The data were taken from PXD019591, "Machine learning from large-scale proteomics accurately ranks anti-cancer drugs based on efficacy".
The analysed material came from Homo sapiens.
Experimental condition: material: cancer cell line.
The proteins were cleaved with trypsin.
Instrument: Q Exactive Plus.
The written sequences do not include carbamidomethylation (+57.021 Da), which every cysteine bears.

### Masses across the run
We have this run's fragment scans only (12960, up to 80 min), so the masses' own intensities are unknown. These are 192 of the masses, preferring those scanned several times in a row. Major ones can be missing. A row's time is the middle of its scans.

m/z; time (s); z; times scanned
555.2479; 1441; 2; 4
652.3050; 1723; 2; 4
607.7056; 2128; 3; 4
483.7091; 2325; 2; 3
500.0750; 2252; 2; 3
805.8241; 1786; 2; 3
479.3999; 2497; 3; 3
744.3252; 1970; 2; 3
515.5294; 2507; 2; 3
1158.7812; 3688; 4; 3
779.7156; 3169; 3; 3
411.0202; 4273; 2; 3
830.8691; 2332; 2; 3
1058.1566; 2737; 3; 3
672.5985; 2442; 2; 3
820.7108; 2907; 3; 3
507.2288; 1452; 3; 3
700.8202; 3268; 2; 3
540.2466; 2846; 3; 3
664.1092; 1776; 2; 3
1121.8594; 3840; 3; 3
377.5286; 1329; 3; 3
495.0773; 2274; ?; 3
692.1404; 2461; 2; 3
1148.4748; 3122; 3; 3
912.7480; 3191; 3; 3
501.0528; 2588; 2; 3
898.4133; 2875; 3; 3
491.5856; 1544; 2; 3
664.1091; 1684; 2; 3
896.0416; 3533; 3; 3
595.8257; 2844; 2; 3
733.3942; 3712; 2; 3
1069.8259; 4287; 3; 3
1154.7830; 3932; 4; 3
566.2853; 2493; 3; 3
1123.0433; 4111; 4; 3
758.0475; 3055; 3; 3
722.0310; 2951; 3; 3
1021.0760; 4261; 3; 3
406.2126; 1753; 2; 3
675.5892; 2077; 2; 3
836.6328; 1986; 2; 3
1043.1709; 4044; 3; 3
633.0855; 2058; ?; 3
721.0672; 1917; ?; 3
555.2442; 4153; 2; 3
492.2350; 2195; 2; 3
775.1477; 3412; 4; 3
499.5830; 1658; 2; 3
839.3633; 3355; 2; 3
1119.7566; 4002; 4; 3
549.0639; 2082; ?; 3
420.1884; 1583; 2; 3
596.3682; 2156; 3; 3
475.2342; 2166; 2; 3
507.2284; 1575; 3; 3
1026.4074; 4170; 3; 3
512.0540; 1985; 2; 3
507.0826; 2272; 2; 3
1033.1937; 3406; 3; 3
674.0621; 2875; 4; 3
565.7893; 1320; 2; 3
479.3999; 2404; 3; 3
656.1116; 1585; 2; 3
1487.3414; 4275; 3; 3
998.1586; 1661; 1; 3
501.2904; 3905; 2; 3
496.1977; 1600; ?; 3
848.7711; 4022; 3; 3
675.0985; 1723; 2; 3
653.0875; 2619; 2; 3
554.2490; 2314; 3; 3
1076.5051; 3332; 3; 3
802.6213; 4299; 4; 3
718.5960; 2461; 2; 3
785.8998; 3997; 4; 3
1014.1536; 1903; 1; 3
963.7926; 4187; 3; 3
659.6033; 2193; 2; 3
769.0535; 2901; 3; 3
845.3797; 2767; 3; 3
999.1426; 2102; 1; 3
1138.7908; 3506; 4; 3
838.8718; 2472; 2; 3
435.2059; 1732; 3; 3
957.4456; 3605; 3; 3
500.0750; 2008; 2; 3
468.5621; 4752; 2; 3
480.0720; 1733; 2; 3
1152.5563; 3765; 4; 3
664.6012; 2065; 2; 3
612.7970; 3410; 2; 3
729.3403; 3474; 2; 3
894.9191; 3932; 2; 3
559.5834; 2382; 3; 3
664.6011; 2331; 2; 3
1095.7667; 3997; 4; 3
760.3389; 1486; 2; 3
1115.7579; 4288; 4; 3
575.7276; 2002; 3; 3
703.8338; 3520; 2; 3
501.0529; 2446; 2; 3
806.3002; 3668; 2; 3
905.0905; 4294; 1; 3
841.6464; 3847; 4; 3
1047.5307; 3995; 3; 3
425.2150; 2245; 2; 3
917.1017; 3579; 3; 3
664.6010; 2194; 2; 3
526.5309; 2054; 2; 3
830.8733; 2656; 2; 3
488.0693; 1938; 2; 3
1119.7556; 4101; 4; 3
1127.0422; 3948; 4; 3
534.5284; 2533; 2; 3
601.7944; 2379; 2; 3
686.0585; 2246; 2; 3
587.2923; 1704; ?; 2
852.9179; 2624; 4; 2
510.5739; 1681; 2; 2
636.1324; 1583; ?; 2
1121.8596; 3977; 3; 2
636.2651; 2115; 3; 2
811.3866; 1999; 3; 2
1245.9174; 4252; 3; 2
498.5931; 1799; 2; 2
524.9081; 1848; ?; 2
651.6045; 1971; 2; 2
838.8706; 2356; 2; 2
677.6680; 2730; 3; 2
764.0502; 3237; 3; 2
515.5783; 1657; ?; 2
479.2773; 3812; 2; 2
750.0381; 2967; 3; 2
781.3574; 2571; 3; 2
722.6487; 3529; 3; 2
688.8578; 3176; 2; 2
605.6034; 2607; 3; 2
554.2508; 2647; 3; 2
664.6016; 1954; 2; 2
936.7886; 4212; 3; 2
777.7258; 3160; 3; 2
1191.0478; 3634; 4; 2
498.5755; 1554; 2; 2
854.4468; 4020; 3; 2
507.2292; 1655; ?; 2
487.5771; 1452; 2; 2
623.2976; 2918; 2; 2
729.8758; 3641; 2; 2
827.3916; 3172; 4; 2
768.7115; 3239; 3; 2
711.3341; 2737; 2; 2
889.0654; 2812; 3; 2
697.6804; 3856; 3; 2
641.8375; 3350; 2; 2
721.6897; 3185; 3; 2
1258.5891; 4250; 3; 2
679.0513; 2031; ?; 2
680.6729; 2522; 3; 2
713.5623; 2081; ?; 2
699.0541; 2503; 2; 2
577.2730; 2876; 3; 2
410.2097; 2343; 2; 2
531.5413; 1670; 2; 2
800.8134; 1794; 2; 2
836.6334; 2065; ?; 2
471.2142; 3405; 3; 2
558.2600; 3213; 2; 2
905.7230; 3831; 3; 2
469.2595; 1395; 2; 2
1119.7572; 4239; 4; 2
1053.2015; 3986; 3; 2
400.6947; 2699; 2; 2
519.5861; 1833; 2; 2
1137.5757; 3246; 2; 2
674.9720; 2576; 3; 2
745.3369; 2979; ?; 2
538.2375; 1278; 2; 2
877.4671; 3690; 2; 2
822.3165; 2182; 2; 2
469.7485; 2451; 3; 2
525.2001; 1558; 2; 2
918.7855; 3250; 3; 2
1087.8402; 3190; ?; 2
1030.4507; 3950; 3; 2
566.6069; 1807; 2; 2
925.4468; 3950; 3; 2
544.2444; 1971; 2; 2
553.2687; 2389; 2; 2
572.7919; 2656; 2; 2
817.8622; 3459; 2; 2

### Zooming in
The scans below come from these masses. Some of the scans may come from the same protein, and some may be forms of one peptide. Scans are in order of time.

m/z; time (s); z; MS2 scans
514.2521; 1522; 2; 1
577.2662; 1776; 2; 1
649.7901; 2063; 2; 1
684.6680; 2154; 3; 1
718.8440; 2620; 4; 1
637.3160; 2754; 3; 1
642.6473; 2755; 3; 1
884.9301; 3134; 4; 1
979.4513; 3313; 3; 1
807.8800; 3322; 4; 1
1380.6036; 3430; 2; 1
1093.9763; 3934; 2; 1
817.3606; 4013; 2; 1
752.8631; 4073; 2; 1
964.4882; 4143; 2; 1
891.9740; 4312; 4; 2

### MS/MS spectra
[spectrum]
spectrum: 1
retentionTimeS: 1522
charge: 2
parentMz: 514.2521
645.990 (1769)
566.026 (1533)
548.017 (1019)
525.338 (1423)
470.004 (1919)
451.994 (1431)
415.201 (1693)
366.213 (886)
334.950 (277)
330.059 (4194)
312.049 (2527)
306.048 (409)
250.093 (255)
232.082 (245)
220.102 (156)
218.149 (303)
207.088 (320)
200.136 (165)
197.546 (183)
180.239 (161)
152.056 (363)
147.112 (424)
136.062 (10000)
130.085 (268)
Proposed sequence: TPHS(+79.97)PPLAK
Estimated confidence: 0.98
Source protein: Tensin-4 (TNS4, Q8IZW8)
Assigned peaks: y1-NH3 at 130.085 | y1 at 147.112 | y2 at 218.149 | y7-H3PO4(2+) at 366.213 | y7(2+) at 415.201 | y5 at 525.338

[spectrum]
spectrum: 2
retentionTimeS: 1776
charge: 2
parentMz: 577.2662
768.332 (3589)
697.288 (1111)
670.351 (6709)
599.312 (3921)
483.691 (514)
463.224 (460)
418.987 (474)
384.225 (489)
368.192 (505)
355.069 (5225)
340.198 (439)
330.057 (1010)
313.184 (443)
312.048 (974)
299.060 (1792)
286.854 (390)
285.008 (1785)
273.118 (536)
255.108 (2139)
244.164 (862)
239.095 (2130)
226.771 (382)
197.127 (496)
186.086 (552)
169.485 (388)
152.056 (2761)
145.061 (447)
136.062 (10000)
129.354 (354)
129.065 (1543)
Proposed sequence: GAGSIAGASAS(+79.97)PK
Estimated confidence: 0.95
Source protein: Desmoplakin (DSP, P15924)
Assigned peaks: b2 at 129.065 | int GS at 145.061 | b3 at 186.086 | y2 at 244.164 | b4-H2O at 255.108 | b4 at 273.118 | y3-H3PO4 at 313.184 | b5-H2O at 368.192 | y4-H3PO4 at 384.225 | y7-H3PO4 at 599.312 | y8-H3PO4 at 670.351 | y7 at 697.288

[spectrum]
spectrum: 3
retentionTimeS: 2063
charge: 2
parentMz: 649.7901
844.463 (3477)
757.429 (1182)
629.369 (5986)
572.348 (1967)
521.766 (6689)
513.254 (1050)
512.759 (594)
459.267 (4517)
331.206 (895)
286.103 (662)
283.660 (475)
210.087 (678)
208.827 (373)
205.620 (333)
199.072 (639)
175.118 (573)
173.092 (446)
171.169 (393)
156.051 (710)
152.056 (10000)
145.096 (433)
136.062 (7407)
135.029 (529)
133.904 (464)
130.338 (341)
Proposed sequence: ASS(+79.97)ESQGLGAGVR
Estimated confidence: 0.80
Other contenders: AS(+79.97)SESQGLGAGVR, 0.20
Source protein: Isoform 2 of Melanophilin (MLPH, Q9BV36-2) (or a close relative)
Assigned peaks for the first candidate: y1 at 175.118 | y3 at 331.206 | y5 at 459.267 | y11-H3PO4(2+) at 521.766 | y6 at 572.348 | y7 at 629.369 | y8 at 757.429 | y9 at 844.463

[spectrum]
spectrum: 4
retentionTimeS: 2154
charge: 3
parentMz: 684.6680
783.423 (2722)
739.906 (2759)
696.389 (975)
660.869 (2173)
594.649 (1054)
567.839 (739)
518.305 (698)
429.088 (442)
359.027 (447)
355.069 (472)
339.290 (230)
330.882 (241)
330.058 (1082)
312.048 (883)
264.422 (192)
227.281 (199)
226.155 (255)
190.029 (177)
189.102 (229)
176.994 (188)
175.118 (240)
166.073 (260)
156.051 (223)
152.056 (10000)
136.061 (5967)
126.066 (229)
Proposed sequence: AT(+79.97)SFSSAGEVPKPRPPSTR
Estimated confidence: 0.50
Other contenders: ATS(+79.97)FSSAGEVPKPRPPSTR, 0.35
Source protein: Zinc finger protein 185 (ZNF185, O15231)
Assigned peaks for the first candidate: y1 at 175.118 | y9(2+) at 518.305 | y10(2+) at 567.839 | y12(2+) at 660.869 | y13(2+) at 696.389 | y14(2+) at 739.906 | y15(2+) at 783.423

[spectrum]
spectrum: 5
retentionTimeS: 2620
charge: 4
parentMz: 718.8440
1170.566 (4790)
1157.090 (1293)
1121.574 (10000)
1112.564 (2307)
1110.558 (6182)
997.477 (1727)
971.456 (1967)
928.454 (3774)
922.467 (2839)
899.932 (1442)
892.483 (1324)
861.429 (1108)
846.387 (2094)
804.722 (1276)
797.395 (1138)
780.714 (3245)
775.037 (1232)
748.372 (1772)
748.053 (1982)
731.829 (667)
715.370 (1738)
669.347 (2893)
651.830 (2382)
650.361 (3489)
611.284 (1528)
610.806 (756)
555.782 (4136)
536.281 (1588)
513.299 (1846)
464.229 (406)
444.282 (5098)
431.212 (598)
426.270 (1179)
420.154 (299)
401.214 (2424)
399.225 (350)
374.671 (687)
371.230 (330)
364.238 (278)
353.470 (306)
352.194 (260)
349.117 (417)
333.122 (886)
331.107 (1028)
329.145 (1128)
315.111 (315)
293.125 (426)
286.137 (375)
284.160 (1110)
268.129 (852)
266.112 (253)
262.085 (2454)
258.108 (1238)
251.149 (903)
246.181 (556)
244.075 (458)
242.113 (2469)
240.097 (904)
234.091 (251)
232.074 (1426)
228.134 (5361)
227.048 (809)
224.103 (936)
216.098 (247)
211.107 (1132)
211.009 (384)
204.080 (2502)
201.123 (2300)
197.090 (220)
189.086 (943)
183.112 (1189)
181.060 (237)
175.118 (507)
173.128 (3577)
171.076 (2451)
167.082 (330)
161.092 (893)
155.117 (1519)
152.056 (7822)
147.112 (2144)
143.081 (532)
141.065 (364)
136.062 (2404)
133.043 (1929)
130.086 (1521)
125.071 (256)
Proposed sequence: ISTCAPSTLHITQNTEQELHS(+79.97)PTVK
Estimated confidence: 0.98
Source protein: Protein POF1B (POF1B, Q8WVV4)
Assigned peaks: y1-NH3 at 130.086 | imm C(cam) at 133.043 | y1 at 147.112 | int ST-CO at 161.092 | int ST-H2O at 171.076 | a2 at 173.128 | b2-H2O at 183.112 | int ST at 189.086 | b2 at 201.123 | int CA-CO at 204.080 | int NT at 216.098 | int CA at 232.074 | int TC-CO at 234.091 | int EQ-H2O at 240.097 | int TC-H2O at 244.075 | y2 at 246.181 | int LH at 251.149 | int EQ at 258.108 | int TC at 262.085 | int PST-H2O at 268.129 | b3-H2O at 284.160 | int PST at 286.137 | int TCA-H2O at 315.111 | int STC-H2O at 331.107 | int TCA at 333.122 | int STC at 349.117 | y6(2+) at 374.671 | int PSTL at 399.225 | int STCA at 420.154 | y4-H2O at 426.270 | y7(2+) at 431.212 | y4 at 444.282 | y5-H3PO4 at 513.299 | int PSTLH at 536.281 | y5 at 611.284 | y6-H3PO4 at 650.361 | y12(2+) at 731.829 | y19(3+) at 748.372 | y20(3+) at 780.714 | y14-H3PO4(2+) at 797.395 | y14(2+) at 846.387 | y7 at 861.429 | y8-H3PO4 at 892.483 | y16-H3PO4(2+) at 922.467 | y16(2+) at 971.456 | b18-H2O(2+) at 997.477 | y20-H3PO4(2+) at 1121.574 | y21-H3PO4(2+) at 1157.090 | y20(2+) at 1170.566

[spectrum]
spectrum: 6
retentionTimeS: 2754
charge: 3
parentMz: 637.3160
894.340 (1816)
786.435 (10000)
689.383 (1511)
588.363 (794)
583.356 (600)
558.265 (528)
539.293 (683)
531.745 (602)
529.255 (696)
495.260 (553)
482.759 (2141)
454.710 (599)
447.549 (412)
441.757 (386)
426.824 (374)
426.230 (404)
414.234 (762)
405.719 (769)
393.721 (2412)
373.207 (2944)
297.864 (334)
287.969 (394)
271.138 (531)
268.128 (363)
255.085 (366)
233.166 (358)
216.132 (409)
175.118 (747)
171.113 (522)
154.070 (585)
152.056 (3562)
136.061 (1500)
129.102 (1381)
Proposed sequence: T(+79.97)PLSQSMSVLPTSKPEK
Estimated confidence: 0.25
Other contenders: TPLSQSMS(+79.97)VLPTSKPEK, 0.10; TPLSQS(+79.97)MSVLPTSKPEK, 0.10; TPLS(+79.97)QSMSVLPTSKPEK, 0.10
Source protein: Rab11 family-interacting protein 1 (RAB11FIP1, Q6WKZ4), if the peptide is right
Assigned peaks for the first candidate: y1-H2O at 129.102 | int SK at 216.132 | y3 at 373.207 | y7(2+) at 393.721 | int PTSK at 414.234 | y8-NH3(2+) at 441.757 | y6 at 689.383 | y7 at 786.435 | b8-H2O at 894.340

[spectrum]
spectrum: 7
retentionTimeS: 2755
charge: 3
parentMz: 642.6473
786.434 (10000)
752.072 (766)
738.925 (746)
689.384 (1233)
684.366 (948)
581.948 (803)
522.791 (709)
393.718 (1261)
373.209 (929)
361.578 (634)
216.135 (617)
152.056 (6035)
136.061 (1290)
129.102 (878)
Proposed sequence: T(+79.97)PLSQSM(+15.99)SVLPTSKPEK
Estimated confidence: 0.35
Other contenders: TPLSQSM(+15.99)S(+79.97)VLPTSKPEK, 0.10; TPLS(+79.97)QSM(+15.99)SVLPTSKPEK, 0.10; TPLSQS(+79.97)M(+15.99)SVLPTSKPEK, 0.05
Source protein: Rab11 family-interacting protein 1 (RAB11FIP1, Q6WKZ4), if the peptide is right
Assigned peaks for the first candidate: y1-H2O at 129.102 | int SK at 216.135 | y3 at 373.209 | y7(2+) at 393.718 | y6 at 689.384 | y7 at 786.434

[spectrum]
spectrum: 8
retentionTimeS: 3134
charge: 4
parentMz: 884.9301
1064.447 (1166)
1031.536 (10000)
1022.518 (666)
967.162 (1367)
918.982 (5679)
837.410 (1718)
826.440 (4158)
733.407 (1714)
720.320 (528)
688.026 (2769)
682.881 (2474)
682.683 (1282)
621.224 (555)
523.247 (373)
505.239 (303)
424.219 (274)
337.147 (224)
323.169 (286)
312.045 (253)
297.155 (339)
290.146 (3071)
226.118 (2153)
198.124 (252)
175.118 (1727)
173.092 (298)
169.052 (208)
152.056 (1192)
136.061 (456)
Proposed sequence: TAST(+79.97)PTPPQTGGGLEPQANGETPQVAVIVRPDDR
Estimated confidence: 0.30
Other contenders: TAS(+79.97)TPTPPQTGGGLEPQANGETPQVAVIVRPDDR, 0.15; TASTPT(+79.97)PPQTGGGLEPQANGETPQVAVIVRPDDR, 0.10
Source protein: Eukaryotic translation initiation factor 4 gamma 1 (EIF4G1, Q04637), if the peptide is right
Assigned peaks for the first candidate: b2 at 173.092 | y1 at 175.118 | int PQ-CO at 198.124 | int PQ at 226.118 | y2 at 290.146 | int PQA at 297.155 | int PPQ at 323.169 | int TPPQ at 424.219 | b6-H2O at 621.224 | y12(2+) at 682.881 | y19(3+) at 688.026 | y13(2+) at 733.407 | y15(2+) at 826.440 | y17(2+) at 918.982 | y19(2+) at 1031.536

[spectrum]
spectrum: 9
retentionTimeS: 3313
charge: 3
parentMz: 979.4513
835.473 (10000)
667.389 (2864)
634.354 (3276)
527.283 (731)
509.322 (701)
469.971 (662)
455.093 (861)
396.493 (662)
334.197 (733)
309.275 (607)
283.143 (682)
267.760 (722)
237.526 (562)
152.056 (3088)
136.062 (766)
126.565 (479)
Proposed sequence: S(+79.97)YSEPEKMNEVGIVEEAEPAPLGPQR
Estimated confidence: 0.25
Other contenders: SYS(+79.97)EPEKMNEVGIVEEAEPAPLGPQR, 0.20; SY(+79.97)SEPEKMNEVGIVEEAEPAPLGPQR, 0.15
Source protein: Protein Shroom3 (SHROOM3, Q8TF72), if the peptide is right
Assigned peaks for the first candidate: y6(2+) at 334.197 | y6 at 667.389 | y8 at 835.473

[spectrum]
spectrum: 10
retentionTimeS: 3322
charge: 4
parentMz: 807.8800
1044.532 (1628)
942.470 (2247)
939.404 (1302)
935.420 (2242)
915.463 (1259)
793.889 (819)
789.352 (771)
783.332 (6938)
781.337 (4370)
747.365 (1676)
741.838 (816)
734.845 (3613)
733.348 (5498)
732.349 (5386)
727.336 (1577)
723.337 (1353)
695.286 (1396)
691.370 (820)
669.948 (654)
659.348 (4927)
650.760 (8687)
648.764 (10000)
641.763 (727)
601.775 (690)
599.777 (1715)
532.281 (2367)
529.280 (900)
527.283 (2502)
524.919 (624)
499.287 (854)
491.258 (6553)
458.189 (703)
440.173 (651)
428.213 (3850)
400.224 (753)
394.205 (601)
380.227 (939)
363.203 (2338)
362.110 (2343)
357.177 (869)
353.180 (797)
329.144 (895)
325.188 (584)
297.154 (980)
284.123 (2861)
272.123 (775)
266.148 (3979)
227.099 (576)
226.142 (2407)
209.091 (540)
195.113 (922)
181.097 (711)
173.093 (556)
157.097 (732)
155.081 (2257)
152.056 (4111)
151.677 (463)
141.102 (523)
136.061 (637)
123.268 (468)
Proposed sequence: EAAVGVPPPAQPAPGEPTPPAPPS(+79.97)PDWTSSSR selected as M+1
Estimated confidence: 0.55
Source protein: Proline-rich protein 15 (PRR15, Q8IV56), if the peptide is right
Assigned peaks: a2 at 173.093 | int PPA at 266.148 | b3 at 272.123 | int PGE at 284.123 | int PAQ at 297.154 | b4-H2O at 353.180 | int PPS(+79.97) at 362.110 | int PPPA at 363.203 | int PPAQ at 394.205 | b5 at 428.213 | int PPPAQ at 491.258 | a6 at 499.287 | b6 at 527.283 | y11-H3PO4(2+) at 599.777 | y11(2+) at 648.764 | y6 at 723.337 | y14-H3PO4(2+) at 732.349 | y14(2+) at 781.337 | y8 at 935.420

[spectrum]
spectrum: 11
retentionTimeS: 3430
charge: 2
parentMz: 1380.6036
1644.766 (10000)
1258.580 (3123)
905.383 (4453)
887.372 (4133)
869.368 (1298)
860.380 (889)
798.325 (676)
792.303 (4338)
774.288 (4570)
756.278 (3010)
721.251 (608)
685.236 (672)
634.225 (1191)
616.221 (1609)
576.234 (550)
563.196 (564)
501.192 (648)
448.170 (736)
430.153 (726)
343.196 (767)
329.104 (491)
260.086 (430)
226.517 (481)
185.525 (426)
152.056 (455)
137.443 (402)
Proposed sequence: DSGSDTASAIIPSTTPSVDSDDES(+79.97)VVK
Estimated confidence: 0.45
Other contenders: DSGSDTASAIIPSTTPSVDS(+79.97)DDESVVK, 0.25; DSGSDTASAIIPSTTPS(+79.97)VDSDDESVVK, 0.10
Source protein: Rab11 family-interacting protein 1 (RAB11FIP1, Q6WKZ4)
Assigned peaks for the first candidate: b3 at 260.086 | b4-H2O at 329.104 | int ASAI at 343.196 | b6 at 563.196 | b7-H2O at 616.221 | b7 at 634.225 | b8 at 721.251 | b9-H2O at 774.288 | b9 at 792.303 | y8-H3PO4 at 860.380 | b10-H2O at 887.372 | b10 at 905.383 | y12-H3PO4 at 1258.580 | y16-H3PO4 at 1644.766

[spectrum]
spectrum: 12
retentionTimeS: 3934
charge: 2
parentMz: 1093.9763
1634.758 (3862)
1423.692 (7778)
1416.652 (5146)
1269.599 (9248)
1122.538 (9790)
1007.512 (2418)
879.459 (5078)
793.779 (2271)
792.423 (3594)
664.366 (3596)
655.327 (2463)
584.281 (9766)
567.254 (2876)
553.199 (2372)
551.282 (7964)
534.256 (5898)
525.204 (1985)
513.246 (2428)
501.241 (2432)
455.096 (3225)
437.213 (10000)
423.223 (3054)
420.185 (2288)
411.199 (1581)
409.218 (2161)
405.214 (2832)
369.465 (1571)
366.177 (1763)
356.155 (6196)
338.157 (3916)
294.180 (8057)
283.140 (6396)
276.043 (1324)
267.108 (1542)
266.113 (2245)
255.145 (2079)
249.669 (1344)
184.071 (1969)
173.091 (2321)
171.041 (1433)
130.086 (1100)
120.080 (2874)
Proposed sequence: ATS(+79.97)NVFAM(+15.99)FDQSQIQEFK
Estimated confidence: 0.95
Source protein: Myosin regulatory light chain 12A (MYL12A, P19105) (or a close relative)
Assigned peaks: imm F at 120.080 | y1-NH3 at 130.086 | b2 at 173.091 | y2 at 294.180 | b4-H3PO4 at 356.155 | y3-H2O at 405.214 | y3 at 423.223 | a5 at 525.204 | y4-NH3 at 534.256 | y4 at 551.282 | b5 at 553.199 | y5 at 664.366 | y6 at 792.423 | y7 at 879.459 | y8 at 1007.512 | y9 at 1122.538 | y10 at 1269.599 | y11 at 1416.652 | y13 at 1634.758

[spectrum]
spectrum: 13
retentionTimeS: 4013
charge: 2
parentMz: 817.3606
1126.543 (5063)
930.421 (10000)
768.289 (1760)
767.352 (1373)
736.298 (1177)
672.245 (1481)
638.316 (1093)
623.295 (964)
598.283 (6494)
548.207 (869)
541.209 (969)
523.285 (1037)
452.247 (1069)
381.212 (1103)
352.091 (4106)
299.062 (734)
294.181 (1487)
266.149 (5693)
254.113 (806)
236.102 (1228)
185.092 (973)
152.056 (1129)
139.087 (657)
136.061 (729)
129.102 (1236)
Proposed sequence: unidentified

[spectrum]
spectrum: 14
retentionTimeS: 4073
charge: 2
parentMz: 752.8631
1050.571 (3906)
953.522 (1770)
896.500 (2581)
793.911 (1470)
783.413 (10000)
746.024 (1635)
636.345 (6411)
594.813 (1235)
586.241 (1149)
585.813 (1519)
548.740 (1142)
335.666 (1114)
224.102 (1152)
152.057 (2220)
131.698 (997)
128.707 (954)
Proposed sequence: LSSS(+79.97)PGLFGAFSVR
Estimated confidence: 0.60
Other contenders: LS(+79.97)SSPGLFGAFSVR, 0.20; LSS(+79.97)SPGLFGAFSVR, 0.10
Source protein: Regulation of nuclear pre-mRNA domain-containing protein 2 (RPRD2, Q5VT52)
Assigned peaks for the first candidate: y6 at 636.345 | y7 at 783.413 | y8 at 896.500 | y9 at 953.522 | y10 at 1050.571

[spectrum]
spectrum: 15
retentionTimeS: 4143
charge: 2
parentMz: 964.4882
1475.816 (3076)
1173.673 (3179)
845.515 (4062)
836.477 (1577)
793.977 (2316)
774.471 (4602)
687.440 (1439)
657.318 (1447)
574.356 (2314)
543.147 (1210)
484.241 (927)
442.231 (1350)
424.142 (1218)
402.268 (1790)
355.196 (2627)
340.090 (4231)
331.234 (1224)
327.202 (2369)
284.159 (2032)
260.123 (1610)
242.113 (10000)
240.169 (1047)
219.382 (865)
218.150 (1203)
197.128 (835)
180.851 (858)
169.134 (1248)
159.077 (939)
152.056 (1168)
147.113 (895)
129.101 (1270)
Proposed sequence: SAT(+79.97)LSGSATNLASLTAALAK
Estimated confidence: 0.45
Other contenders: SATLSGS(+79.97)ATNLASLTAALAK, 0.30; SATLS(+79.97)GSATNLASLTAALAK, 0.15
Source protein: Kinesin-like protein KIF13B (KIF13B, Q9NQT8)
Assigned peaks for the first candidate: y1-H2O at 129.101 | y1 at 147.113 | b2 at 159.077 | y2 at 218.150 | b3-H3PO4 at 242.113 | int SAT at 260.123 | int AALA at 327.202 | y3 at 331.234 | b3 at 340.090 | b4-H3PO4 at 355.196 | y4 at 402.268 | b5-H3PO4 at 442.231 | y6 at 574.356 | b8-H3PO4 at 657.318 | y7 at 687.440 | y8 at 774.471 | y9 at 845.515 | y12 at 1173.673 | y16 at 1475.816

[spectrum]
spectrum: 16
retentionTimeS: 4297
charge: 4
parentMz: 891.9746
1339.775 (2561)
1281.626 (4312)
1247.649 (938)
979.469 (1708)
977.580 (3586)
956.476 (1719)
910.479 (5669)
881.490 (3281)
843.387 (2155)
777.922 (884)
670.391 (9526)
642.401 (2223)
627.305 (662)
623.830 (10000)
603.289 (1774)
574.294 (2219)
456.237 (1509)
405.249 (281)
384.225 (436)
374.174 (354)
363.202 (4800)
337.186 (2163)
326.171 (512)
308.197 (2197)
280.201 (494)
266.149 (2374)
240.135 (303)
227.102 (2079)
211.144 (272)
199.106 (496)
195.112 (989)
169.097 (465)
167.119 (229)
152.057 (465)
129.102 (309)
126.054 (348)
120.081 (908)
Proposed sequence: no reliable match

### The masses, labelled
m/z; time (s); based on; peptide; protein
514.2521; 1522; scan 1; TPHS(+79.97)PPLAK; TNS4
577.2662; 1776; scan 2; GAGSIAGASAS(+79.97)PK; DSP
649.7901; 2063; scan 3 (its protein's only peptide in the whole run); ASS(+79.97)ESQGLGAGVR (site uncertain); MLPH (or a close relative) (rests on one peptide)
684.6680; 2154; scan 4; AT(+79.97)SFSSAGEVPKPRPPSTR (site uncertain); ZNF185
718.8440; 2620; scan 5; ISTCAPSTLHITQNTEQELHS(+79.97)PTVK; POF1B
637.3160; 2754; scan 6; T(+79.97)PLSQSMSVLPTSKPEK (only a guess); RAB11FIP1, if the peptide is right
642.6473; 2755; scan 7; T(+79.97)PLSQSM(+15.99)SVLPTSKPEK (only a guess); RAB11FIP1, if the peptide is right
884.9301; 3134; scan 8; TAST(+79.97)PTPPQTGGGLEPQANGETPQVAVIVRPDDR (only a guess); EIF4G1, if the peptide is right
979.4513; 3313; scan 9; S(+79.97)YSEPEKMNEVGIVEEAEPAPLGPQR (only a guess); SHROOM3, if the peptide is right
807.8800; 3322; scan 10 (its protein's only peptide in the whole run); EAAVGVPPPAQPAPGEPTPPAPPS(+79.97)PDWTSSSR selected as M+1 (uncertain); PRR15, if the peptide is right (rests on one peptide)
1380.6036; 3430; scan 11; DSGSDTASAIIPSTTPSVDSDDES(+79.97)VVK (site uncertain); RAB11FIP1
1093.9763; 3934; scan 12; ATS(+79.97)NVFAM(+15.99)FDQSQIQEFK; MYL12A (or a close relative)
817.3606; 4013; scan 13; unknown; -
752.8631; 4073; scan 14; LSSS(+79.97)PGLFGAFSVR (site uncertain); RPRD2
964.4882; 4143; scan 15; SAT(+79.97)LSGSATNLASLTAALAK (site uncertain); KIF13B
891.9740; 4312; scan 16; unknown; -